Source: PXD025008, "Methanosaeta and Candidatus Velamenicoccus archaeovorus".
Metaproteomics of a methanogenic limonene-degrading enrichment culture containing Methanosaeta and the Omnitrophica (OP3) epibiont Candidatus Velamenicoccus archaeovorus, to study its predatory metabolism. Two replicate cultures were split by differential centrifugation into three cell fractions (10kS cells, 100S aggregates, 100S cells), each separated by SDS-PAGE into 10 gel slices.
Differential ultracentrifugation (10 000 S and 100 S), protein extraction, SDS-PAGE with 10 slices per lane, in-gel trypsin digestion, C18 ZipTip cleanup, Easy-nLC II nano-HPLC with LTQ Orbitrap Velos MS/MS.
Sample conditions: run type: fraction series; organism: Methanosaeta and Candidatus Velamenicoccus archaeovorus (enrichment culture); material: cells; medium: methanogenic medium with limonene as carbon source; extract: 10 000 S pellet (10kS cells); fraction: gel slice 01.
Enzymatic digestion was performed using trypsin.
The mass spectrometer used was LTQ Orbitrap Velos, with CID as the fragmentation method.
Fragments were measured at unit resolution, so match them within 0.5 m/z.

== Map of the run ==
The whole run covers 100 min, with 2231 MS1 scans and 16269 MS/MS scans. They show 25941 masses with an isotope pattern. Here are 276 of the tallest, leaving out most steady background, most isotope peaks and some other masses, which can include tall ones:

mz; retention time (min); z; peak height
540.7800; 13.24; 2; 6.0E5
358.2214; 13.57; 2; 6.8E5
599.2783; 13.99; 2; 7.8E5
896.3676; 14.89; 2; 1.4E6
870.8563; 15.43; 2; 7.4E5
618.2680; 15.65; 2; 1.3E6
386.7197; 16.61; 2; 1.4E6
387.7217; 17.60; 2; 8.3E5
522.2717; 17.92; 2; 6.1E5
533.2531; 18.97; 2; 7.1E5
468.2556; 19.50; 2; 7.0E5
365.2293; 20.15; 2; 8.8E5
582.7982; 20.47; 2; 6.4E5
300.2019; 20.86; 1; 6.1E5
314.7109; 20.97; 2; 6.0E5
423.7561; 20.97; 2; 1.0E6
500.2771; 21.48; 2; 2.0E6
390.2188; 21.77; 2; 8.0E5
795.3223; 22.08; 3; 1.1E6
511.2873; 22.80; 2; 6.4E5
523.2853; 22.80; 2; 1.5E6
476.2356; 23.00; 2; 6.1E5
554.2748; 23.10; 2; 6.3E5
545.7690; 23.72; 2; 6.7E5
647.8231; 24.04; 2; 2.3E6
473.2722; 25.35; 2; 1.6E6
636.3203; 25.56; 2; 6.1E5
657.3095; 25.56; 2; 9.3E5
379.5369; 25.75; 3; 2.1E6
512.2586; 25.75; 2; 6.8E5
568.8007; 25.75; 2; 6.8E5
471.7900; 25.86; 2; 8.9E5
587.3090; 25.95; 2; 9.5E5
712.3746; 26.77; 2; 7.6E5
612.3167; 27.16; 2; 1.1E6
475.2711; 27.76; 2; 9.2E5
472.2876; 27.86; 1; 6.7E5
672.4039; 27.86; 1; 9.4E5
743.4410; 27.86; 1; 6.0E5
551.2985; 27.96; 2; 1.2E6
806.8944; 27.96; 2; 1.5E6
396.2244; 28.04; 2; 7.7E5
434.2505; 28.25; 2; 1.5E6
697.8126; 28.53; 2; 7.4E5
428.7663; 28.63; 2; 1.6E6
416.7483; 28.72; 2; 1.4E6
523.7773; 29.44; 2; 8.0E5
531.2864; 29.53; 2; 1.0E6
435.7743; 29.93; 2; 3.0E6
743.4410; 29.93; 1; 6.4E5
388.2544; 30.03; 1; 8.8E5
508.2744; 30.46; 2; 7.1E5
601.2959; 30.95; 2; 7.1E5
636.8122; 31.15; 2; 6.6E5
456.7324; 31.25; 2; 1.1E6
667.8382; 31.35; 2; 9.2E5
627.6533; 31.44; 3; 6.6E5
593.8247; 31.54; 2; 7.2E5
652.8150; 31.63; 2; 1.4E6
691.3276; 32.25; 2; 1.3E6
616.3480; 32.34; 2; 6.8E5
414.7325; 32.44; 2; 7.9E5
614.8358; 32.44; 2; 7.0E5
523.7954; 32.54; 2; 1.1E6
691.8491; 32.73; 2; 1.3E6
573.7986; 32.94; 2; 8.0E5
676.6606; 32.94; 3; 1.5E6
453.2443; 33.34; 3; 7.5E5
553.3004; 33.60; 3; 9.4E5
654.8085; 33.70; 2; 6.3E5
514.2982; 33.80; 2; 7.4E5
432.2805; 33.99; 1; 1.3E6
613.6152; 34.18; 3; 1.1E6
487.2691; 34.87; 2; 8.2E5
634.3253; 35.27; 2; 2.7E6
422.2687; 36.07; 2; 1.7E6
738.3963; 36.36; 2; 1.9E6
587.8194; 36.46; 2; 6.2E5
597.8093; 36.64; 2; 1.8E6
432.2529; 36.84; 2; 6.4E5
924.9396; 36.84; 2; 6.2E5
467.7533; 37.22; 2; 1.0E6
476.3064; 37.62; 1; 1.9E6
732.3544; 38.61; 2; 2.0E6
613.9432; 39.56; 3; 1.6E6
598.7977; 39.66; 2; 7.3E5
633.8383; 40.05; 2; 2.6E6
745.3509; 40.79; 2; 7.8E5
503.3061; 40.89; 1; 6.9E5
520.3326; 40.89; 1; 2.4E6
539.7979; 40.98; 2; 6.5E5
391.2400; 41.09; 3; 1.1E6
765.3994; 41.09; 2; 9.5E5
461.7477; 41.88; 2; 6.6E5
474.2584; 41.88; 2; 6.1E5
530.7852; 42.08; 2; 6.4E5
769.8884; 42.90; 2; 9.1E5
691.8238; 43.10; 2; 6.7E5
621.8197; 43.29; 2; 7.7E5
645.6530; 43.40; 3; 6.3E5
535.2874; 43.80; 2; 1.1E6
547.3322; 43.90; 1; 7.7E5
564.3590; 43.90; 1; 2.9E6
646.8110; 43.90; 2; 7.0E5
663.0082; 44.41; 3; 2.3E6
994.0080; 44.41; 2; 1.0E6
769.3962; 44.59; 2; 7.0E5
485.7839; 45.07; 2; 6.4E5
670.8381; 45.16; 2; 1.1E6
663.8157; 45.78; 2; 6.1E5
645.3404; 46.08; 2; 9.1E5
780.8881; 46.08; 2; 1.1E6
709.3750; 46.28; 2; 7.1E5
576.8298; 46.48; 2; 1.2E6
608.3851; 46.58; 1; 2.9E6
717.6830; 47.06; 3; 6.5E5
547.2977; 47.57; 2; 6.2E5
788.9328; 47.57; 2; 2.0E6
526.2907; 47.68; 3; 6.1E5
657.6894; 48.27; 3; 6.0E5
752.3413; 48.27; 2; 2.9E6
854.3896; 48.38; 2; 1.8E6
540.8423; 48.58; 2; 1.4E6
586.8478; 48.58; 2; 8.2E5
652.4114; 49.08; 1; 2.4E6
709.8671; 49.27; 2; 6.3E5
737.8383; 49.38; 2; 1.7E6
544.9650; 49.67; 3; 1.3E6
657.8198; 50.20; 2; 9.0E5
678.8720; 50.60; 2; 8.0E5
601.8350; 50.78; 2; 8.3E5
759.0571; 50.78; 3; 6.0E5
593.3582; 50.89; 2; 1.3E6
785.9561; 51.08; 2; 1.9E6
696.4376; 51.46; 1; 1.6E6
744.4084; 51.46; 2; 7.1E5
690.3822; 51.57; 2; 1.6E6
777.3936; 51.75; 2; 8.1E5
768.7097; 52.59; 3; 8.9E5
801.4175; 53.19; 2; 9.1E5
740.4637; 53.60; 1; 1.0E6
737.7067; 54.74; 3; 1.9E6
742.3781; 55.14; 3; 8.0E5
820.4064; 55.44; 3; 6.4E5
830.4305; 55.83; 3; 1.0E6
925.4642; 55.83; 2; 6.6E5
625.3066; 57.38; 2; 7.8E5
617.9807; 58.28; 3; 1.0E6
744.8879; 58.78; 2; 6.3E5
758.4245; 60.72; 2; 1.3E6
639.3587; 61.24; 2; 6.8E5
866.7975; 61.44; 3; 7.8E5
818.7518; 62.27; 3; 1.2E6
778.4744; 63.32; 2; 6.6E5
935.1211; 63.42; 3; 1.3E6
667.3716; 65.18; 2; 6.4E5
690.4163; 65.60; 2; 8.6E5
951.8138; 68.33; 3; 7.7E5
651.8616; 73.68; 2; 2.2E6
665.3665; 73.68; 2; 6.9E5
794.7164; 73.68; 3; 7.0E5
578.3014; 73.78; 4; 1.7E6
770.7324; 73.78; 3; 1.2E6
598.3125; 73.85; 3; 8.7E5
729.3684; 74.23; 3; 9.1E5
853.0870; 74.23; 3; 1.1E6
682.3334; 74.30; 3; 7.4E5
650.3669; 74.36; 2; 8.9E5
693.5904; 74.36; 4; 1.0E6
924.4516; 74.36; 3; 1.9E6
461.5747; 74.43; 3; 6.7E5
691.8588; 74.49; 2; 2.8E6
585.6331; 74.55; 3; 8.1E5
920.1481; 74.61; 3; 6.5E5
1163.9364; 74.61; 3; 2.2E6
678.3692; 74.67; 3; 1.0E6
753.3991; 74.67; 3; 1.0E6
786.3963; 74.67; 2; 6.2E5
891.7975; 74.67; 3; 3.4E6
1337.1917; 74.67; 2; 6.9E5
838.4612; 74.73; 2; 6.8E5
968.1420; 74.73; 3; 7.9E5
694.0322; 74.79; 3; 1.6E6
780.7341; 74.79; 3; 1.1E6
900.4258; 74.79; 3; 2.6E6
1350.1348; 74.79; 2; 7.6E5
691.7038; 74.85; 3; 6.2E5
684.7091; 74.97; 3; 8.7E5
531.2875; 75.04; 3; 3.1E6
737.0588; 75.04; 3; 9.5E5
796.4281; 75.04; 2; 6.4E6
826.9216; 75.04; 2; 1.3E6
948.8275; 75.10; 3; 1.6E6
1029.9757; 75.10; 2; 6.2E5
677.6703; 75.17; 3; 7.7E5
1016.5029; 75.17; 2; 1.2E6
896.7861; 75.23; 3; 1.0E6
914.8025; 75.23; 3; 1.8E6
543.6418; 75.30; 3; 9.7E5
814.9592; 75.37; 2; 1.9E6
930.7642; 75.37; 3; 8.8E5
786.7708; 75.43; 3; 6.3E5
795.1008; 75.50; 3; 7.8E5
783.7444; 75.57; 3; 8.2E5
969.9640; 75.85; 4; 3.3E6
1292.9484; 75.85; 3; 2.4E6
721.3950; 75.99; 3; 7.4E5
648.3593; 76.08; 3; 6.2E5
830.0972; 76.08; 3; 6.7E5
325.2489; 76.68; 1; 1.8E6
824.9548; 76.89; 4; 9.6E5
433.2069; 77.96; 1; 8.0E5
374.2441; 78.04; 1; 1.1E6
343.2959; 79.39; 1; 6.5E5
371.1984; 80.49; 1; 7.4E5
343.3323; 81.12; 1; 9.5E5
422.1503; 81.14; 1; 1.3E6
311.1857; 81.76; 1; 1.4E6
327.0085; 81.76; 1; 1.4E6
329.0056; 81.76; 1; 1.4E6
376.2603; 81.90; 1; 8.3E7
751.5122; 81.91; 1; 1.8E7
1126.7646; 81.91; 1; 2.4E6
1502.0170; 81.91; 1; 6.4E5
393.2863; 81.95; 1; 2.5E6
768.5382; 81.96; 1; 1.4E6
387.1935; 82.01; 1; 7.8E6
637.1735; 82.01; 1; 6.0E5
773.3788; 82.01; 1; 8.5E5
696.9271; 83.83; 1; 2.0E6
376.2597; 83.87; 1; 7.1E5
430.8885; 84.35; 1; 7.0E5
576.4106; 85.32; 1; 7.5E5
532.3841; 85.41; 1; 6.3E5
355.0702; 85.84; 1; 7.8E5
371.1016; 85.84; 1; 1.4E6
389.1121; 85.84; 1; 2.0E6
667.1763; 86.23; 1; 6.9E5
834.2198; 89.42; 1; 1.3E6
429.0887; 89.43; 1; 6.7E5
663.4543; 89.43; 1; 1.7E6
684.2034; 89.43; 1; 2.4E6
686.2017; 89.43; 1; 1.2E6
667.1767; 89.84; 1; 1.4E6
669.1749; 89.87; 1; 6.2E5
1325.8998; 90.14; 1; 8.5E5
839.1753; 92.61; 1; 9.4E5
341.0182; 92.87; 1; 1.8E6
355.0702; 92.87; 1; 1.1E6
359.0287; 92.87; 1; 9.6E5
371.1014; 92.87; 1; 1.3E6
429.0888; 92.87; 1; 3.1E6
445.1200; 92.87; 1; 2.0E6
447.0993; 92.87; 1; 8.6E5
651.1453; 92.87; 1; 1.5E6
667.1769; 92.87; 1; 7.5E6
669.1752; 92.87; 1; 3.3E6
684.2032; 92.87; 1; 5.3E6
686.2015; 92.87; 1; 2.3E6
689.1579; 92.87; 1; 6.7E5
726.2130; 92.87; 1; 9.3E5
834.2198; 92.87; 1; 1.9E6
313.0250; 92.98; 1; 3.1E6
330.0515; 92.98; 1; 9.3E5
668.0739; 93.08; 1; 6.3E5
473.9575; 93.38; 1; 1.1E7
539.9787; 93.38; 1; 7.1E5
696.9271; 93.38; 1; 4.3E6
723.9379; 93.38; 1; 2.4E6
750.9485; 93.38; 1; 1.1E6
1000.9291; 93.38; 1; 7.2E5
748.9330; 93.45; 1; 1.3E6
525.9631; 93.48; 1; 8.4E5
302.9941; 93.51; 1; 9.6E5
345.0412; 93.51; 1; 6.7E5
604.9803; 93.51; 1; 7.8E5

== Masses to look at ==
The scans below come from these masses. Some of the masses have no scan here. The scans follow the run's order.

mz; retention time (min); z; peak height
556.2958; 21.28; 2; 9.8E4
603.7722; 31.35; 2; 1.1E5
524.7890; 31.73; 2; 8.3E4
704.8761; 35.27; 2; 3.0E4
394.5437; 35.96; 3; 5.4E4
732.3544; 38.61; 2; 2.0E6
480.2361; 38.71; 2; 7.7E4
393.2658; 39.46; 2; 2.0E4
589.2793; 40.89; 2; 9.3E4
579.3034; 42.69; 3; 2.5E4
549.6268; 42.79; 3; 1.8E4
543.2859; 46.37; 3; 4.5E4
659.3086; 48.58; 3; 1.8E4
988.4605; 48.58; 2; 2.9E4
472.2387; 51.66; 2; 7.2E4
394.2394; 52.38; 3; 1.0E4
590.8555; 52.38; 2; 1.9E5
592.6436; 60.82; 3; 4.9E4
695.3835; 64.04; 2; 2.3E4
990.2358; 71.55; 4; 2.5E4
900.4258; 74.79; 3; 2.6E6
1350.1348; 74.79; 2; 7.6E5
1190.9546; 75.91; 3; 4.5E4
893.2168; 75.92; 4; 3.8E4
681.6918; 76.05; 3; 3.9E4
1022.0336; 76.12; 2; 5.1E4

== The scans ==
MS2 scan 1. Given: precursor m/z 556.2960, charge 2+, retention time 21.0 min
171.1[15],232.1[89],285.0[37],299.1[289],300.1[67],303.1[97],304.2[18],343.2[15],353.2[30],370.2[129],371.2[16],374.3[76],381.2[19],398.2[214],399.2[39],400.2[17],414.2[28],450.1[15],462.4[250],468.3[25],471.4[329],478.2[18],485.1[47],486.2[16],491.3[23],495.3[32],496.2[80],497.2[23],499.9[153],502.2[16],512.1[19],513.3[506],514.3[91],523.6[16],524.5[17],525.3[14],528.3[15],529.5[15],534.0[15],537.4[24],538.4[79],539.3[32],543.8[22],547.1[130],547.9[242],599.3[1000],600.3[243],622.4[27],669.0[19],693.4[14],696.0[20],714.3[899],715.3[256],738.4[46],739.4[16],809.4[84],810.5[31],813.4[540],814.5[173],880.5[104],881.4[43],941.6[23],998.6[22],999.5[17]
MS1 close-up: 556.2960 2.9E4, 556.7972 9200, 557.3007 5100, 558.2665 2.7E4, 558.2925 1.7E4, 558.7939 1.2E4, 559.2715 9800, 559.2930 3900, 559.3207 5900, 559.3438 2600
Fragment ions: 232.1 -> y2, 303.1 -> y3, 374.3 -> y4, 599.3 -> y6, 714.3 -> y7, 813.4 -> y8, 941.6 -> y9, 471.4 -> y9(2+), 998.6 -> y10, 499.9 -> y10(2+), 299.1 -> b3, 398.2 -> b4, 513.3 -> b5, 738.4 -> b7, 809.4 -> b8, 880.5 -> b9, 285.0 -> y3-H2O, 462.4 -> y9-H2O(2+), 495.3 -> b5-H2O, 496.2 -> b5-NH3, 370.2 -> a4, 547.1 -> prec-H2O(2+), 399.2 -> b4 isotope, 497.2 -> b5-NH3 isotope, 514.3 -> b5 isotope, 600.3 -> y6 isotope, 715.3 -> y7 isotope, 739.4 -> b7 isotope, 810.5 -> b8 isotope, 814.5 -> y8 isotope, 881.4 -> b9 isotope, 999.5 -> y10 isotope
Assignment: LGQVDPQAAGR
Probability: 0.99

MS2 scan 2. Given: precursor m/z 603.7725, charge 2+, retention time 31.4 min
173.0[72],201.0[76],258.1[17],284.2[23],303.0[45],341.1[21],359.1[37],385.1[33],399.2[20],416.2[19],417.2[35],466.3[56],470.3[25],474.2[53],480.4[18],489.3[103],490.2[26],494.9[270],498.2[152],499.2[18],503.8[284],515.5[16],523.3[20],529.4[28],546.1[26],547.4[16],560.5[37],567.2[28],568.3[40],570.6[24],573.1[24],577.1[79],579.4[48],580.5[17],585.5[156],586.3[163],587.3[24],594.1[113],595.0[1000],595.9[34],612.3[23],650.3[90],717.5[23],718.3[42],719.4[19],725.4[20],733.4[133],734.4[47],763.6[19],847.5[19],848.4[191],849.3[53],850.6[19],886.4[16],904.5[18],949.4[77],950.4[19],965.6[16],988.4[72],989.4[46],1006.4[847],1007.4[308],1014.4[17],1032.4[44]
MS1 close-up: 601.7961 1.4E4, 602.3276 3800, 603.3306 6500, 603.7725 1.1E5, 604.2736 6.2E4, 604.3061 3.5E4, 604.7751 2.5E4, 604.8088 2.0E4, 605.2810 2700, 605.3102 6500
Fragment ions: 489.3 -> y3, 733.4 -> y5, 848.4 -> y6, 949.4 -> y7, 1006.4 -> y8, 503.8 -> y8(2+), 201.0 -> b2, 359.1 -> b4, 474.2 -> b5, 718.3 -> b7, 1032.4 -> b9, 586.3 -> y4-H2O, 988.4 -> y8-H2O, 494.9 -> y8-H2O(2+), 341.1 -> b4-H2O, 1014.4 -> b9-H2O, 595.0 -> prec-H2O(2+), 490.2 -> y3 isotope, 719.4 -> b7 isotope, 734.4 -> y5 isotope, 849.3 -> y6 isotope, 950.4 -> y7 isotope, 1007.4 -> y8 isotope
Assignment: SIGTDEDWQR
Probability: 0.99

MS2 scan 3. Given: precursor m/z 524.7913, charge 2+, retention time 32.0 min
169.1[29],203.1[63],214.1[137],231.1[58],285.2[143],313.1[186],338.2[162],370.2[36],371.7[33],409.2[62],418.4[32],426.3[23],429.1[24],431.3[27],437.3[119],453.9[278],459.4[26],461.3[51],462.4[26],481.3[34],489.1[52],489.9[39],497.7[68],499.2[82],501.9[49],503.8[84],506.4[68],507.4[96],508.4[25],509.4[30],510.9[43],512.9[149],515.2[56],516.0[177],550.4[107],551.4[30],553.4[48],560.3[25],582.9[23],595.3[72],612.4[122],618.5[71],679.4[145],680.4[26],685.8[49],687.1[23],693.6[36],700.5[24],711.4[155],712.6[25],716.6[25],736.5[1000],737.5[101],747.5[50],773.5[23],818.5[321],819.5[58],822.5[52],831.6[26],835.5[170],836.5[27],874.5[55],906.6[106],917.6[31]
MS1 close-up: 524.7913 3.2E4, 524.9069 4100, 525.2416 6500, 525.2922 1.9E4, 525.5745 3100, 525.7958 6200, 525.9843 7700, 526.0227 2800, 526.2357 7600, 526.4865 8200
Fragment ions: 338.2 -> y2, 437.3 -> y3, 550.4 -> y4, 679.4 -> y5, 736.5 -> y6, 835.5 -> y7, 906.6 -> y8, 453.9 -> y8(2+), 214.1 -> b3, 313.1 -> b4, 370.2 -> b5, 499.2 -> b6, 612.4 -> b7, 711.4 -> b8, 874.5 -> b9, 818.5 -> y7-NH3, 481.3 -> b6-H2O, 285.2 -> a4, 516.0 -> prec-H2O(2+), 551.4 -> y4 isotope, 680.4 -> y5 isotope, 712.6 -> b8 isotope, 737.5 -> y6 isotope, 819.5 -> y7-NH3 isotope, 836.5 -> y7 isotope
Assignment: AAAVGEIVYR
Probability: 0.99

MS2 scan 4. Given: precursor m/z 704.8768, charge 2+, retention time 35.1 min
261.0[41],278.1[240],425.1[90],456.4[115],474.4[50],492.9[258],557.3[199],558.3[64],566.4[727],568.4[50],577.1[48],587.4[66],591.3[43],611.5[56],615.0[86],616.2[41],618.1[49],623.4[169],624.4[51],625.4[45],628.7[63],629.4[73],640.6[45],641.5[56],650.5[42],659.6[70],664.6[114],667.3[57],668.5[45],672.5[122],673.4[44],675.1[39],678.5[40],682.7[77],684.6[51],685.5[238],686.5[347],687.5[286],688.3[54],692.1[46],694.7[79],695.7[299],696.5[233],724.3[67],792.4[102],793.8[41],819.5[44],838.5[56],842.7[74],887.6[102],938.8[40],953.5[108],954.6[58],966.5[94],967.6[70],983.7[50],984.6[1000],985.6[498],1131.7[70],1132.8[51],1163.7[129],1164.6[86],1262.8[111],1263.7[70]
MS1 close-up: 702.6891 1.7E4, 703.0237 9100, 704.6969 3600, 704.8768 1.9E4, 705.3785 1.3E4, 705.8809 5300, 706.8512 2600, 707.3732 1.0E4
Fragment ions: 456.4 -> y4, 557.3 -> y5, 685.5 -> y6, 887.6 -> y8, 984.6 -> y9, 492.9 -> y9(2+), 1131.7 -> y10, 566.4 -> y10(2+), 623.4 -> y11(2+), 278.1 -> b2, 425.1 -> b3, 724.3 -> b6, 953.5 -> b8, 1163.7 -> b10, 1262.8 -> b11, 966.5 -> y9-H2O, 261.0 -> b2-NH3, 591.3 -> b5-H2O, 695.7 -> prec-H2O(2+), 558.3 -> y5 isotope, 954.6 -> b8 isotope, 985.6 -> y9 isotope, 1132.8 -> y10 isotope, 1164.6 -> b10 isotope, 1263.7 -> b11 isotope
Assignment: YNFPSDKTPIVK
Probability: 0.99

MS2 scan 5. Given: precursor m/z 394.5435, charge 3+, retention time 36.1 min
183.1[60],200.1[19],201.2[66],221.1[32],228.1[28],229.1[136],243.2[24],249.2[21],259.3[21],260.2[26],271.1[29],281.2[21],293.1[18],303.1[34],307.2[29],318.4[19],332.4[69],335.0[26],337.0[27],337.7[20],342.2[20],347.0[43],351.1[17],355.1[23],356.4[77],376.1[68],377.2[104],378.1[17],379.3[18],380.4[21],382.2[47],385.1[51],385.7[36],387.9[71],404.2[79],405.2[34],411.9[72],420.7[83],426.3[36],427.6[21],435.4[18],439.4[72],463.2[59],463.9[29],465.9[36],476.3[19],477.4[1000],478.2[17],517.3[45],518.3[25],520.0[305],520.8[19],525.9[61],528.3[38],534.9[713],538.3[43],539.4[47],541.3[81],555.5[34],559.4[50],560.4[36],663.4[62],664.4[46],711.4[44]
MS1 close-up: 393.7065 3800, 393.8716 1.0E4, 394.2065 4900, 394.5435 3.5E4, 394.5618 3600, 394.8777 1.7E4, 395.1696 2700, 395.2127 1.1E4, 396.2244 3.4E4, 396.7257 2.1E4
Fragment ions: 426.3 -> y4, 541.3 -> y5, 711.4 -> y7, 420.7 -> y8(2+), 477.4 -> y9(2+), 534.9 -> y10(2+), 229.1 -> b2, 528.3 -> b5, 201.2 -> a2
Assignment: LDIEGIDAAHK
Probability: 0.99

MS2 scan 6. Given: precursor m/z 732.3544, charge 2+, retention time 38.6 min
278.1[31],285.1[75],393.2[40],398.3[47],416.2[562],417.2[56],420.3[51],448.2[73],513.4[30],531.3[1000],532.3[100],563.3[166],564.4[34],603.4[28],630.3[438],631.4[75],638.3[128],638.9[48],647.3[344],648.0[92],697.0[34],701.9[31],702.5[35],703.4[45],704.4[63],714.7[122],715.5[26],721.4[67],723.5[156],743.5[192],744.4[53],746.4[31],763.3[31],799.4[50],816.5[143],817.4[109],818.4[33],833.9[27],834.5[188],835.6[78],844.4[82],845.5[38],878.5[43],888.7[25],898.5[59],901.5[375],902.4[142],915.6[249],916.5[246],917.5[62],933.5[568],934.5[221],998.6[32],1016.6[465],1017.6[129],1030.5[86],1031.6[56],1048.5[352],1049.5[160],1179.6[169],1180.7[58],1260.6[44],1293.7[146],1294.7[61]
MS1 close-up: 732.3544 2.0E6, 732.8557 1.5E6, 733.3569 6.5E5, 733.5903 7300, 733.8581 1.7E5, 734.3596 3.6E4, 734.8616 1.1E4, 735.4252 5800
Fragment ions: no ion series assigned
Assignment: not identified

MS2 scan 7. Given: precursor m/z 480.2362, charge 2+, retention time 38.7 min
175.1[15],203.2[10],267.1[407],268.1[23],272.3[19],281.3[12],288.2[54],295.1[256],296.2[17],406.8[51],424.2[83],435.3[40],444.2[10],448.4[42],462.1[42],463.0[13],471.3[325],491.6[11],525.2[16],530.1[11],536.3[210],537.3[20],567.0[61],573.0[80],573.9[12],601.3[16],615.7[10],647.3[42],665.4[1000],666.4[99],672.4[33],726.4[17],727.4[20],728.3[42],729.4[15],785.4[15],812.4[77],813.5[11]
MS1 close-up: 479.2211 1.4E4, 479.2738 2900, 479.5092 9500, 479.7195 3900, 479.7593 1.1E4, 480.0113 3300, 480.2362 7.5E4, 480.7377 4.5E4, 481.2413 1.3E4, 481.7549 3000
Fragment ions: 175.1 -> y1, 288.2 -> y2, 435.3 -> y3, 536.3 -> y4, 665.4 -> y5, 812.4 -> y6, 406.8 -> y6(2+), 295.1 -> b2, 424.2 -> b3, 525.2 -> b4, 672.4 -> b5, 785.4 -> b6, 647.3 -> y5-H2O, 267.1 -> a2, 471.3 -> prec-H2O(2+), 537.3 -> y4 isotope, 666.4 -> y5 isotope, 813.5 -> y6 isotope
Assignment: FFETM(+15.99)LR
Probability: 0.99

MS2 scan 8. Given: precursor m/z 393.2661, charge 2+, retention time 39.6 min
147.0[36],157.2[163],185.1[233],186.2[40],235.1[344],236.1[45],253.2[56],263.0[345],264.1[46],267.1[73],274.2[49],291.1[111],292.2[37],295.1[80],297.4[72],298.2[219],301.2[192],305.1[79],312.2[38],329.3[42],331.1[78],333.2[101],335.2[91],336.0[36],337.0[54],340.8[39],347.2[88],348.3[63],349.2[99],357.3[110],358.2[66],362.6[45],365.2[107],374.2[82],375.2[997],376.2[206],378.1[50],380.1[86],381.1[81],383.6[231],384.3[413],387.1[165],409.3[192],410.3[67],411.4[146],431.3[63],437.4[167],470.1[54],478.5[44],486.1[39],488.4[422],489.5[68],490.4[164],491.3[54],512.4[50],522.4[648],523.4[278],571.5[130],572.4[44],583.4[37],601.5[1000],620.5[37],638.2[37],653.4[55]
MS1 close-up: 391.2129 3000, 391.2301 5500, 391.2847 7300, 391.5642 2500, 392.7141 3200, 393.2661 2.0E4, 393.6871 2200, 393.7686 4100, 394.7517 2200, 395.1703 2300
Fragment ions: 274.2 -> y2, 375.2 -> y3, 488.4 -> y4, 601.5 -> y5, 185.1 -> b2, 298.2 -> b3, 411.4 -> b4, 512.4 -> b5, 357.3 -> y3-H2O, 157.2 -> a2 or y1-H2O, 384.3 -> prec-H2O(2+), 376.2 -> y3 isotope, 489.5 -> y4 isotope
Assignment: ALLLTVR
Probability: 0.98

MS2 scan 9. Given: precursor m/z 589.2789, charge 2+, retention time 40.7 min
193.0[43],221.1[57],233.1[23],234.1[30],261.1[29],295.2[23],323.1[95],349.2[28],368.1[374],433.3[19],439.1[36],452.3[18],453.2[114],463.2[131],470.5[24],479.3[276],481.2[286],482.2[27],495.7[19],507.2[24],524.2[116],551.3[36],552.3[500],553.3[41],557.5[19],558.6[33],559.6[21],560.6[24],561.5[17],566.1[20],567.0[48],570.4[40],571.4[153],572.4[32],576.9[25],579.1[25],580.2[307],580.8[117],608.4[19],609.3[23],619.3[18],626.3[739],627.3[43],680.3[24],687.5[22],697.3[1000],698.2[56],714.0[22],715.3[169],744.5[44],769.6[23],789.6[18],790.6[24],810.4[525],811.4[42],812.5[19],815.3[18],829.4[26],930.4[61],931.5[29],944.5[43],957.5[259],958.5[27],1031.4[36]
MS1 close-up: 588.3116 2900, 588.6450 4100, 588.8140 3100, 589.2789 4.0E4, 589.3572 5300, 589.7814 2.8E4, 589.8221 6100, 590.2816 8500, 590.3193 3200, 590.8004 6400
Fragment ions: 234.1 -> y2, 349.2 -> y3, 626.3 -> y5, 697.3 -> y6, 810.4 -> y7, 957.5 -> y8, 479.3 -> y8(2+), 221.1 -> b2, 368.1 -> b3, 481.2 -> b4, 552.3 -> b5, 715.3 -> b6, 829.4 -> b7, 944.5 -> b8, 1031.4 -> b9, 609.3 -> y5-NH3, 680.3 -> y6-NH3, 193.0 -> a2, 453.2 -> a4, 524.2 -> a5, 463.2 -> y4 or b4-H2O, 580.2 -> prec-H2O(2+), 482.2 -> b4 isotope, 553.3 -> b5 isotope, 627.3 -> y5 isotope, 698.2 -> y6 isotope, 958.5 -> y8 isotope
Assignment: GYFIAYNDSK
Probability: 0.99

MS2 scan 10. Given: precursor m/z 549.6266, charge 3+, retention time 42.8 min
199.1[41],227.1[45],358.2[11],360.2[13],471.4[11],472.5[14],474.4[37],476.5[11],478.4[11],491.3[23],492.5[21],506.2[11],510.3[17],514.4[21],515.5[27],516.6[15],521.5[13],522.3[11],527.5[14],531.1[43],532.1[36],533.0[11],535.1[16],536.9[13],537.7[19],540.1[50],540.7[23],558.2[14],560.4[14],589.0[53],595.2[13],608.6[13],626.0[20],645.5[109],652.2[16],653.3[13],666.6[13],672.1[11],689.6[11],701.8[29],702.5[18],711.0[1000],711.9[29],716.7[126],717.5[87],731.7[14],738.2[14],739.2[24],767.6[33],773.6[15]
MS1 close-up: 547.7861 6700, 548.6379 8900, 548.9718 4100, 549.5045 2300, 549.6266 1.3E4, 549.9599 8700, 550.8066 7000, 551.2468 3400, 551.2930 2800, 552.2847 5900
Fragment ions: 589.0 -> y11(2+), 645.5 -> y12(2+), 711.0 -> y13(2+), 474.4 -> y13(3+), 767.6 -> y14(2+), 227.1 -> b2, 199.1 -> a2
Assignment: LIMIDKDEESIAAAK
Probability: 0.99

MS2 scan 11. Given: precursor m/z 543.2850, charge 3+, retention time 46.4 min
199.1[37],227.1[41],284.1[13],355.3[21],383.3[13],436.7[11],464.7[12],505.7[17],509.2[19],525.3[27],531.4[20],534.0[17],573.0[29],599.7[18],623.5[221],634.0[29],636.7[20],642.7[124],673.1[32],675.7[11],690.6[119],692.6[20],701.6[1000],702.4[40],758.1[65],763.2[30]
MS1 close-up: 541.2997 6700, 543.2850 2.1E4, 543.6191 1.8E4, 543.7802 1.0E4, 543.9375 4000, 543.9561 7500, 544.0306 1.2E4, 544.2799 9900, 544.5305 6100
Fragment ions: 573.0 -> y9(2+), 623.5 -> y10(2+), 673.1 -> y11(2+), 701.6 -> y12(2+), 758.1 -> y13(2+), 227.1 -> b2, 199.1 -> a2, 355.3 -> a4
Assignment: LLGVTTDASYRFER
Probability: 0.90

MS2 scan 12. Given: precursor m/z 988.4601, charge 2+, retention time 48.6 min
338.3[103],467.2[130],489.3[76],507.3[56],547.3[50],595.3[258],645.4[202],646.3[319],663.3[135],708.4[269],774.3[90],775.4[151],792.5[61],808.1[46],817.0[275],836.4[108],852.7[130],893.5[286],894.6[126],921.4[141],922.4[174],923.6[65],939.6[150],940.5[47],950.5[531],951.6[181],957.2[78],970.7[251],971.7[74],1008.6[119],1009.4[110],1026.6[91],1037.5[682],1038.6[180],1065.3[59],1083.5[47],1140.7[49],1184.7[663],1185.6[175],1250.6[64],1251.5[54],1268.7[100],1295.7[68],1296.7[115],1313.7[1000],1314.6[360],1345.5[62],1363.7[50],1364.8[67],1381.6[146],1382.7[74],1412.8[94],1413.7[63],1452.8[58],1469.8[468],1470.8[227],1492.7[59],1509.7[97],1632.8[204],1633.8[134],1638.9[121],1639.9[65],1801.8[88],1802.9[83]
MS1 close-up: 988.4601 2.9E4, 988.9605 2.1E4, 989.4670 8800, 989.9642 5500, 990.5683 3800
Fragment ions: 338.3 -> y2, 467.2 -> y3, 595.3 -> y4, 708.4 -> y5, 836.4 -> y6, 893.5 -> y7, 950.5 -> y8, 1037.5 -> y9, 1184.7 -> y10, 1313.7 -> y11, 1412.8 -> y12, 1469.8 -> y13, 1632.8 -> y14, 817.0 -> y14(2+), 852.7 -> y15(2+), 507.3 -> b5, 663.3 -> b7, 792.5 -> b8, 939.6 -> b9, 1026.6 -> b10, 1083.5 -> b11, 1140.7 -> b12, 1268.7 -> b13, 1381.6 -> b14, 1509.7 -> b15, 1801.8 -> b17, 1295.7 -> y11-H2O, 1296.7 -> y11-NH3, 1452.8 -> y13-NH3, 808.1 -> y14-H2O(2+), 489.3 -> b5-H2O, 547.3 -> b6-NH3, 645.4 -> b7-H2O, 646.3 -> b7-NH3, 774.3 -> b8-H2O, 775.4 -> b8-NH3, 921.4 -> b9-H2O, 922.4 -> b9-NH3, 1008.6 -> b10-H2O, 1250.6 -> b13-H2O, 1363.7 -> b14-H2O, 1364.8 -> b14-NH3, 1492.7 -> b15-NH3, 894.6 -> y7 isotope, 923.6 -> b9-NH3 isotope, 940.5 -> b9 isotope, 951.6 -> y8 isotope, 1038.6 -> y9 isotope, 1185.6 -> y10 isotope, 1314.6 -> y11 isotope, 1382.7 -> b14 isotope, 1413.7 -> y12 isotope, 1470.8 -> y13 isotope, 1633.8 -> y14 isotope, 1802.9 -> b17 isotope
Assignment: GNTAYGVEFSGGQLQEYR
Probability: 0.99

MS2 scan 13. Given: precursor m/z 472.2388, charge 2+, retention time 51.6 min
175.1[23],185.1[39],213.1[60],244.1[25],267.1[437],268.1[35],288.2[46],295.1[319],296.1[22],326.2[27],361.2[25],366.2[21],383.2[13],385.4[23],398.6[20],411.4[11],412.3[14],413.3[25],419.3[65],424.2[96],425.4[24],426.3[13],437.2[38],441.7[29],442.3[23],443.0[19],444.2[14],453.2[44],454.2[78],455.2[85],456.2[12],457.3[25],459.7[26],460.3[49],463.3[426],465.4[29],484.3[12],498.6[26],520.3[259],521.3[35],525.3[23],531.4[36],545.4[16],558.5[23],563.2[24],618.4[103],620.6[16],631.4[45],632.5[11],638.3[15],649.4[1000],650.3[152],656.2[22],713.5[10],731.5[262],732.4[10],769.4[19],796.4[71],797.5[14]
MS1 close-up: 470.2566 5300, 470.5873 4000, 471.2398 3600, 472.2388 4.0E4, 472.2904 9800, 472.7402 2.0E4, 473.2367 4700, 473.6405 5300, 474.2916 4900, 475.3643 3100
Against scan 7, the neutral mass is about 15.99 Da lighter. Recurring here: scan 7's b2, b3, b4, y1 and y2. Shifted by that mass: scan 7's b6 to 769.4, y3 to 419.3, y4 to 520.3, y5 to 649.4, y6 to 796.4.
Fragment ions: 175.1 -> y1, 288.2 -> y2, 419.3 -> y3, 520.3 -> y4, 649.4 -> y5, 796.4 -> y6, 295.1 -> b2, 424.2 -> b3, 525.3 -> b4, 769.4 -> b6, 631.4 -> y5-H2O, 267.1 -> a2, 463.3 -> prec-H2O(2+), 425.4 -> b3 isotope, 521.3 -> y4 isotope, 632.5 -> y5-H2O isotope, 650.3 -> y5 isotope, 797.5 -> y6 isotope
Assignment: FFETMLR
Probability: 0.99

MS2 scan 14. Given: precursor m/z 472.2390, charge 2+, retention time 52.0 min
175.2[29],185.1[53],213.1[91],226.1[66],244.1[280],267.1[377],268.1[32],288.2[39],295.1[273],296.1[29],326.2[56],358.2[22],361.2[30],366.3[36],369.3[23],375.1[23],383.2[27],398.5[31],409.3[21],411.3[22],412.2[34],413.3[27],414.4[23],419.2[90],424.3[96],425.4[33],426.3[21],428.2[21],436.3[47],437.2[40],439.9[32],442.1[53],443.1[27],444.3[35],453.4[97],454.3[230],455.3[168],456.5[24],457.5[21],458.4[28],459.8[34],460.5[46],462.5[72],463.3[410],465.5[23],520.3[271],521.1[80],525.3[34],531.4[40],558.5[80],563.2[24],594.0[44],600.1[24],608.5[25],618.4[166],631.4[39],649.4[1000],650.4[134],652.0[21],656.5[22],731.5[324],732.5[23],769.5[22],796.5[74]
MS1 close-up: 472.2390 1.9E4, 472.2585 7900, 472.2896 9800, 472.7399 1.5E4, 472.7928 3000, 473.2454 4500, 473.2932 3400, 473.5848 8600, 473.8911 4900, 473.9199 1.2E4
Same precursor as scan 13 and at about the same time. The peaks in common include that scan's b4, b6, y1, y2, y3, y4, y5 and y6.
Fragment ions: 175.2 -> y1, 288.2 -> y2, 419.2 -> y3, 520.3 -> y4, 649.4 -> y5, 796.5 -> y6, 295.1 -> b2, 424.3 -> b3, 525.3 -> b4, 769.5 -> b6, 631.4 -> y5-H2O, 267.1 -> a2, 463.3 -> prec-H2O(2+), 425.4 -> b3 isotope, 650.4 -> y5 isotope
Assignment: FFETMLR
Probability: 0.99

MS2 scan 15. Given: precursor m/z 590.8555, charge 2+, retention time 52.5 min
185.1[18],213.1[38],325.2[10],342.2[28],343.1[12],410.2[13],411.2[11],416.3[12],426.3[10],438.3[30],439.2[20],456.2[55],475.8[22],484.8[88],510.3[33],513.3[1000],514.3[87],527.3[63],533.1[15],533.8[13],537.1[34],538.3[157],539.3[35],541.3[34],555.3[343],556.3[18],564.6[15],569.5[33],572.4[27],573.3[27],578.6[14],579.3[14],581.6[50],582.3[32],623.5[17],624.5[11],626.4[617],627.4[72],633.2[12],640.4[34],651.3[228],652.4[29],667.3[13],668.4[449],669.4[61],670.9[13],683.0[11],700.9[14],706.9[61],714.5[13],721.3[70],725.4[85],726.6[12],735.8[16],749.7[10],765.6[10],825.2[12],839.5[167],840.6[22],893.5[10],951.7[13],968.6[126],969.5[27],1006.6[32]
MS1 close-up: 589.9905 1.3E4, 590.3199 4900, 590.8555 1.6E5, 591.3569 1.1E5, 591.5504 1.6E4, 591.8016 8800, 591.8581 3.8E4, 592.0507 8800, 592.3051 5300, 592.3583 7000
Fragment ions: 513.3 -> y4, 626.4 -> y5, 725.4 -> y6, 839.5 -> y7, 968.6 -> y8, 484.8 -> y8(2+), 541.3 -> y9(2+), 213.1 -> b2, 342.2 -> b3, 456.2 -> b4, 555.3 -> b5, 668.4 -> b6, 1006.6 -> b9, 438.3 -> b4-H2O, 538.3 -> b5-NH3, 651.3 -> b6-NH3, 527.3 -> a5, 640.4 -> a6, 514.3 -> y4 isotope, 539.3 -> b5-NH3 isotope, 556.3 -> b5 isotope, 627.4 -> y5 isotope, 652.4 -> b6-NH3 isotope, 669.4 -> b6 isotope, 726.6 -> y6 isotope, 840.6 -> y7 isotope, 969.5 -> y8 isotope
Assignment: VLENVIPQIR
Probability: 0.99

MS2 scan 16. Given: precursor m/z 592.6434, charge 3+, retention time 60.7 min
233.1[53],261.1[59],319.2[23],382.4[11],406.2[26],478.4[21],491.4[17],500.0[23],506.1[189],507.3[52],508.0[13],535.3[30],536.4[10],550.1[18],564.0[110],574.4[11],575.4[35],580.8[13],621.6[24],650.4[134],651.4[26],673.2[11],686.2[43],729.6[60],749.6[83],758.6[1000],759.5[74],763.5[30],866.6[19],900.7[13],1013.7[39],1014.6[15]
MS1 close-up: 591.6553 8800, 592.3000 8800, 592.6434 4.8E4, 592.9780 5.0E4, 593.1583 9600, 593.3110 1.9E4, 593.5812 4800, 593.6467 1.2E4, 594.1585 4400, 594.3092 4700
Fragment ions: 319.2 -> y3, 406.2 -> y4, 535.3 -> y5, 650.4 -> y6, 763.5 -> y7, 758.6 -> y14(2+), 506.1 -> y14(3+), 261.1 -> b2, 1013.7 -> b9, 564.0 -> b10(2+), 621.6 -> b11(2+), 686.2 -> b12(2+), 729.6 -> b13(2+), 233.1 -> a2, 749.6 -> y14-H2O(2+) or b14-NH3(2+), 536.4 -> y5 isotope, 651.4 -> y6 isotope, 1014.6 -> b9 isotope
Assignment: FLPDKAIDLLDESGSR
Probability: 0.90

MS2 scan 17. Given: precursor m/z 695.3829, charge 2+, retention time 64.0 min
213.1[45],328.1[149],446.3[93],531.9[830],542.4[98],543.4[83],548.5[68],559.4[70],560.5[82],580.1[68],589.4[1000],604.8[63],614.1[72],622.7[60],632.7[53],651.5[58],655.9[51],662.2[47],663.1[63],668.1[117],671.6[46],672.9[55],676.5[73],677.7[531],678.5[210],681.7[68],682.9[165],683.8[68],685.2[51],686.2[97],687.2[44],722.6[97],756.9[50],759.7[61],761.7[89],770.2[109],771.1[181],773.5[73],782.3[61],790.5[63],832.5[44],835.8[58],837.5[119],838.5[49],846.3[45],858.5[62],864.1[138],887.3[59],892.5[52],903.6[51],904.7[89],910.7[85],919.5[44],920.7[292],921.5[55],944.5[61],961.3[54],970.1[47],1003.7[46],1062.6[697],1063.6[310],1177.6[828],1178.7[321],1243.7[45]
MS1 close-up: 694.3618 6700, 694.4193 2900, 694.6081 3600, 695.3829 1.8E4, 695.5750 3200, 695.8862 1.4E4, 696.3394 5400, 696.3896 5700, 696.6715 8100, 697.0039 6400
Fragment ions: 446.3 -> y4, 559.4 -> y5, 722.6 -> y6, 837.5 -> y7, 1062.6 -> y9, 531.9 -> y9(2+), 1177.6 -> y10, 589.4 -> y10(2+), 213.1 -> b2, 328.1 -> b3, 944.5 -> b8, 1243.7 -> b11, 542.4 -> y5-NH3, 686.2 -> prec-H2O(2+), 838.5 -> y7 isotope, 1063.6 -> y9 isotope, 1178.7 -> y10 isotope
Assignment: LVDPQDYLSVIK
Probability: 0.99

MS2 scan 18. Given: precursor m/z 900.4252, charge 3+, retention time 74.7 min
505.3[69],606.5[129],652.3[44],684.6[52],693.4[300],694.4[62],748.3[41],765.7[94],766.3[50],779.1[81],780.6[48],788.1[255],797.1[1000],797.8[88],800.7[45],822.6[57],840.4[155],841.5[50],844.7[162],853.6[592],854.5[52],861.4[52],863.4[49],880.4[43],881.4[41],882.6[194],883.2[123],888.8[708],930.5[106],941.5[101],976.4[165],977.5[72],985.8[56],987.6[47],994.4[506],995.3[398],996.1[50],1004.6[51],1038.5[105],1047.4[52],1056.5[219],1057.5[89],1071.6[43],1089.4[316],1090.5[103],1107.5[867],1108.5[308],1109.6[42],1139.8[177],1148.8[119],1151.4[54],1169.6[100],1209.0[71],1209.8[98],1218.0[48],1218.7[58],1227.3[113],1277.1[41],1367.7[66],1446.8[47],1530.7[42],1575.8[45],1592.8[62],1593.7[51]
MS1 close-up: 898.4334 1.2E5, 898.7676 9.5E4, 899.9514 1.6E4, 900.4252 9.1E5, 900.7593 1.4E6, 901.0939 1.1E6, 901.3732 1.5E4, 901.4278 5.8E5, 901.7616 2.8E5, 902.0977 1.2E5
Fragment ions: 505.3 -> y4, 606.5 -> y5, 693.4 -> y6, 840.4 -> y7, 941.5 -> y8, 1056.5 -> y9, 1169.6 -> y10, 1592.8 -> y13, 797.1 -> y13(2+), 853.6 -> y14(2+), 1227.3 -> y21(2+), 881.4 -> b8, 994.4 -> b9, 1107.5 -> b10, 1367.7 -> b12, 684.6 -> b12(2+), 1530.7 -> b13, 930.5 -> b16(2+), 1148.8 -> b20(2+), 1575.8 -> y13-NH3, 788.1 -> y13-H2O(2+), 844.7 -> y14-H2O(2+), 863.4 -> b8-H2O, 976.4 -> b9-H2O, 1139.8 -> b20-H2O(2+), 1038.5 -> y9-H2O or b18-H2O(2+), 694.4 -> y6 isotope, 841.5 -> y7 isotope, 977.5 -> b9-H2O isotope, 995.3 -> b9 isotope, 1057.5 -> y9 isotope, 1108.5 -> b10 isotope, 1593.7 -> y13 isotope
Assignment: FVDSDDTTLLPYYLDTFSTTEQK
Probability: 0.99

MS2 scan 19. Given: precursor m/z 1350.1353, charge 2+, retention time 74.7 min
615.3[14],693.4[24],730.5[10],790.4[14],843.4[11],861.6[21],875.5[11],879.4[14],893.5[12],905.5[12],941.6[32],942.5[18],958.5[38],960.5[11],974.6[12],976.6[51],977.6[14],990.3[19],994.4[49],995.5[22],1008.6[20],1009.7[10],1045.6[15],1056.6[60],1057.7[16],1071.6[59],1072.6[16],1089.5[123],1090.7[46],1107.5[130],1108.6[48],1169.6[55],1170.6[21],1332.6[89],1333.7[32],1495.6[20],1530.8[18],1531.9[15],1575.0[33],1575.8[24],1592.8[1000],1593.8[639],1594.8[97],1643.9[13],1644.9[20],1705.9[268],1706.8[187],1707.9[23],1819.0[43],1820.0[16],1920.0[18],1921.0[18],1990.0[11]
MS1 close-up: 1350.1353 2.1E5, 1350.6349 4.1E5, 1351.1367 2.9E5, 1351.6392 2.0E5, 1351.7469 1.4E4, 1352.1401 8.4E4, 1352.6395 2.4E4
Same neutral mass as scan 18, in a different charge state and at about the same time. Recurring here: that scan's b9, b10, y6, y8, y9, y10 and y13.
Fragment ions: 693.4 -> y6, 941.6 -> y8, 1056.6 -> y9, 1169.6 -> y10, 1332.6 -> y11, 1495.6 -> y12, 1592.8 -> y13, 1705.9 -> y14, 1819.0 -> y15, 994.4 -> b9, 1107.5 -> b10, 976.6 -> b9-H2O, 1089.5 -> b10-H2O, 942.5 -> y8 isotope, 977.6 -> b9-H2O isotope, 995.5 -> b9 isotope, 1057.7 -> y9 isotope, 1090.7 -> b10-H2O isotope, 1108.6 -> b10 isotope, 1170.6 -> y10 isotope, 1333.7 -> y11 isotope, 1593.8 -> y13 isotope, 1706.8 -> y14 isotope, 1820.0 -> y15 isotope
Assignment: FVDSDDTTLLPYYLDTFSTTEQK
Probability: 0.90

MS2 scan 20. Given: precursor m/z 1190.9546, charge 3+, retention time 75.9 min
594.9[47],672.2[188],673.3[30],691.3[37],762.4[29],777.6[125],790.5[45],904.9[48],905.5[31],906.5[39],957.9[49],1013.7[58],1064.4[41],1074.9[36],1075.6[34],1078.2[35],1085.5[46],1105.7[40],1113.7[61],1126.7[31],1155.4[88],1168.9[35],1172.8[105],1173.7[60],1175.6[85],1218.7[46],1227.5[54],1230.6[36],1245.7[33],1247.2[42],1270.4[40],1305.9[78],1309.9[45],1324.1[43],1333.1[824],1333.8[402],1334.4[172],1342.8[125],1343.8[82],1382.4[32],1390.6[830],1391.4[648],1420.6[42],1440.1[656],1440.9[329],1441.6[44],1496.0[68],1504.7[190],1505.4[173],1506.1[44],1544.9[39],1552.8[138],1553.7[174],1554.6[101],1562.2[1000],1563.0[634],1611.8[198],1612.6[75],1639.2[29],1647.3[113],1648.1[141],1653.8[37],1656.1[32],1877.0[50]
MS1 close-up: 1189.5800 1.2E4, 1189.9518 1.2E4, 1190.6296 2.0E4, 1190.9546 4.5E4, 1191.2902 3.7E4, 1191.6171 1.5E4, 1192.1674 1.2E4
Fragment ions: 594.9 -> y10(2+), 1245.7 -> y11, 1342.8 -> y12, 672.2 -> y12(2+), 1552.8 -> y14, 1653.8 -> y15, 957.9 -> y17(2+), 1078.2 -> y19(2+), 1113.7 -> y20(2+), 1333.1 -> y24(2+), 1390.6 -> y25(2+), 1440.1 -> y26(2+), 1504.7 -> y27(2+), 1611.8 -> y29(2+), 1647.3 -> y30(2+), 691.3 -> b6, 790.5 -> b7, 905.5 -> b8, 1230.6 -> b11, 1656.1 -> b15, 1648.1 -> b30(2+), 762.4 -> a7, 1553.7 -> y28-NH3(2+) or b28-NH3(2+), 1562.2 -> y28(2+) or b28(2+)
Assignment: FEAVDEVDPDIIALQFLTPIPGSPIWEEATKK at M+2
Probability: 0.65
Alternatives: FEAVDEVDPDIIALQ(+0.98)FLTPIPGSPIWEEATKK at M+1 0.35

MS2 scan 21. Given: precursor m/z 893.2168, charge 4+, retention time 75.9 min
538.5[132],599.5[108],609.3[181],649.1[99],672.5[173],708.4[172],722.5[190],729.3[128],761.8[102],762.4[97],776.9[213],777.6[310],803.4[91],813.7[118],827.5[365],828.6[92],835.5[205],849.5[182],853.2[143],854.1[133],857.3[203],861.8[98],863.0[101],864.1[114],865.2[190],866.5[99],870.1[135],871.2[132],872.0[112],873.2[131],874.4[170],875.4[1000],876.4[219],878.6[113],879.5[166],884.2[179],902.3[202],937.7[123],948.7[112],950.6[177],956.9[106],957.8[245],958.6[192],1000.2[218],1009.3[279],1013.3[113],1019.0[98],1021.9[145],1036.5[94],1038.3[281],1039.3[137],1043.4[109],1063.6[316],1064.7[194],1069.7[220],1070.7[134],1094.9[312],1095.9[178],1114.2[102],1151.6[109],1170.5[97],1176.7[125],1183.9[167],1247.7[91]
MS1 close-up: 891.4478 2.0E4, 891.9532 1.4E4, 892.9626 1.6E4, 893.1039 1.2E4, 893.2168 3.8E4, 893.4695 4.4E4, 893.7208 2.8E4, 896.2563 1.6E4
Fragment ions: 827.5 -> y15(2+), 884.2 -> y16(2+), 957.8 -> y17(2+), 1021.9 -> y18(2+), 902.3 -> b16(2+), 1009.3 -> b18(2+), 1170.5 -> y21(2+) or y10-H2O
Assignment: FEAVDEVDPDIIALQFLTPIPGSPIWEEATKK at M+1
Probability: 0.60

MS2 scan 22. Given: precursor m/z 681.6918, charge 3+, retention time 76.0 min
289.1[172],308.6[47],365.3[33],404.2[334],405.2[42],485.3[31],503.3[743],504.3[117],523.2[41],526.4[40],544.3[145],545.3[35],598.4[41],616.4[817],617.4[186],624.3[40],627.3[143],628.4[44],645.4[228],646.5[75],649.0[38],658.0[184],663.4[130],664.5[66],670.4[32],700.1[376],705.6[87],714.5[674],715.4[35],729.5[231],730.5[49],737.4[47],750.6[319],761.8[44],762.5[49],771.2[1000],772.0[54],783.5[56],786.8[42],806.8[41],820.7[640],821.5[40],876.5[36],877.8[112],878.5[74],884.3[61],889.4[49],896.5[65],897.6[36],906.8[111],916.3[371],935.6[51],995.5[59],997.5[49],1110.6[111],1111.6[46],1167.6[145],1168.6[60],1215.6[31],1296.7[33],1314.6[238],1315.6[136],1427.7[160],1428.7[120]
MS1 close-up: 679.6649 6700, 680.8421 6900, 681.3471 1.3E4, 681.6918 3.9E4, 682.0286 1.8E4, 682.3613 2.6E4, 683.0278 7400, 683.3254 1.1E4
Fragment ions: 289.1 -> y3, 404.2 -> y4, 503.3 -> y5, 616.4 -> y6, 729.5 -> y7, 365.3 -> y7(2+), 876.5 -> y8, 700.1 -> y12(2+), 750.6 -> y13(2+), 916.3 -> y16(2+), 544.3 -> b5, 645.4 -> b6, 889.4 -> b8, 1167.6 -> b10, 1314.6 -> b11, 658.0 -> b11(2+), 1427.7 -> b12, 714.5 -> b12(2+), 771.2 -> b13(2+), 820.7 -> b14(2+), 877.8 -> b15(2+), 906.8 -> b16(2+), 485.3 -> y5-H2O, 598.4 -> y6-H2O, 526.4 -> b5-H2O, 627.3 -> b6-H2O, 1296.7 -> b11-H2O, 649.0 -> b11-H2O(2+), 705.6 -> b12-H2O(2+), 405.2 -> y4 isotope, 504.3 -> y5 isotope, 545.3 -> b5 isotope, 617.4 -> y6 isotope, 628.4 -> b6-H2O isotope, 646.5 -> b6 isotope, 730.5 -> y7 isotope, 1168.6 -> b10 isotope, 1315.6 -> b11 isotope, 1428.7 -> b12 isotope
Assignment: IVSMLTPFYDFIIVDGGR
Probability: 0.99

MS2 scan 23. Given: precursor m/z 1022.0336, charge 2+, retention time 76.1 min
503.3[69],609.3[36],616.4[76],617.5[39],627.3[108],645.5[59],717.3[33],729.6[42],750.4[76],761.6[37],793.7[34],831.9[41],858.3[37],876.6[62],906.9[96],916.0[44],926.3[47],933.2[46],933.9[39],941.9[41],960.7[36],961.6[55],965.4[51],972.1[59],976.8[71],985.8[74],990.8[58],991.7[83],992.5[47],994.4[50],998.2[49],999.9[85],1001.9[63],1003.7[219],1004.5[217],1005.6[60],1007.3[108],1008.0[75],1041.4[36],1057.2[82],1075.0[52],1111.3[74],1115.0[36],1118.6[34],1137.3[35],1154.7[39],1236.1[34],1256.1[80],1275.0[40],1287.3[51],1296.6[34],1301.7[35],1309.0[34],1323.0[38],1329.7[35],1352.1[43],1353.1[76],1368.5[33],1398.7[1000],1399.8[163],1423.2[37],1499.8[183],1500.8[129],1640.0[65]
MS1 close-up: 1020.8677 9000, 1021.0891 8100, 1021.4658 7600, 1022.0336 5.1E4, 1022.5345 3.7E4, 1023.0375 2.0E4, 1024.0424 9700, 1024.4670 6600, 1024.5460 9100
The same neutral mass as scan 22, at another charge and at about the same time. Recurring here: scan 22's b6, y5, y6, y7, y8, y13(2+) and y16(2+).
Fragment ions: 503.3 -> y5, 616.4 -> y6, 729.6 -> y7, 876.6 -> y8, 991.7 -> y9, 1154.7 -> y10, 1301.7 -> y11, 1398.7 -> y12, 1499.8 -> y13, 750.4 -> y13(2+), 916.0 -> y16(2+), 645.5 -> b6, 1640.0 -> b14, 906.9 -> y16-H2O(2+), 627.3 -> b6-H2O, 992.5 -> y9 isotope, 1399.8 -> y12 isotope, 1500.8 -> y13 isotope
Assignment: IVSMLTPFYDFIIVDGGR
Probability: 0.99

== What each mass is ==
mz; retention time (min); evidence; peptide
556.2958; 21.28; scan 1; LGQVDPQAAGR
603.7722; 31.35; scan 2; SIGTDEDWQR
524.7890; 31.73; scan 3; AAAVGEIVYR
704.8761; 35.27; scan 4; YNFPSDKTPIVK
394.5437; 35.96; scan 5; LDIEGIDAAHK
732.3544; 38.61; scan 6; unassigned
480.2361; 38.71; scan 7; FFETM(+15.99)LR
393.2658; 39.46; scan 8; ALLLTVR
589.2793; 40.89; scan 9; GYFIAYNDSK
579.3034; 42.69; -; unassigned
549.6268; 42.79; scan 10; LIMIDKDEESIAAAK
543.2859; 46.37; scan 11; LLGVTTDASYRFER
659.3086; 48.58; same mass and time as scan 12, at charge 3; GNTAYGVEFSGGQLQEYR
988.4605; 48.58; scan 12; GNTAYGVEFSGGQLQEYR
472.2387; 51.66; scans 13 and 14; FFETMLR
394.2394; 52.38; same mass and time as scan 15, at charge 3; VLENVIPQIR
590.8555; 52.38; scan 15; VLENVIPQIR
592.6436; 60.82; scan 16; FLPDKAIDLLDESGSR
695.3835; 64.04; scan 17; LVDPQDYLSVIK
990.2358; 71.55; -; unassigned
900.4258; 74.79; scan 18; FVDSDDTTLLPYYLDTFSTTEQK
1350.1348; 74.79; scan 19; FVDSDDTTLLPYYLDTFSTTEQK
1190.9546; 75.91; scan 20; FEAVDEVDPDIIALQFLTPIPGSPIWEEATKK at M+2 (uncertain)
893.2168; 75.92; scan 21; FEAVDEVDPDIIALQFLTPIPGSPIWEEATKK at M+1 (uncertain)
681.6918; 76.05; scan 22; IVSMLTPFYDFIIVDGGR
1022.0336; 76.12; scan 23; IVSMLTPFYDFIIVDGGR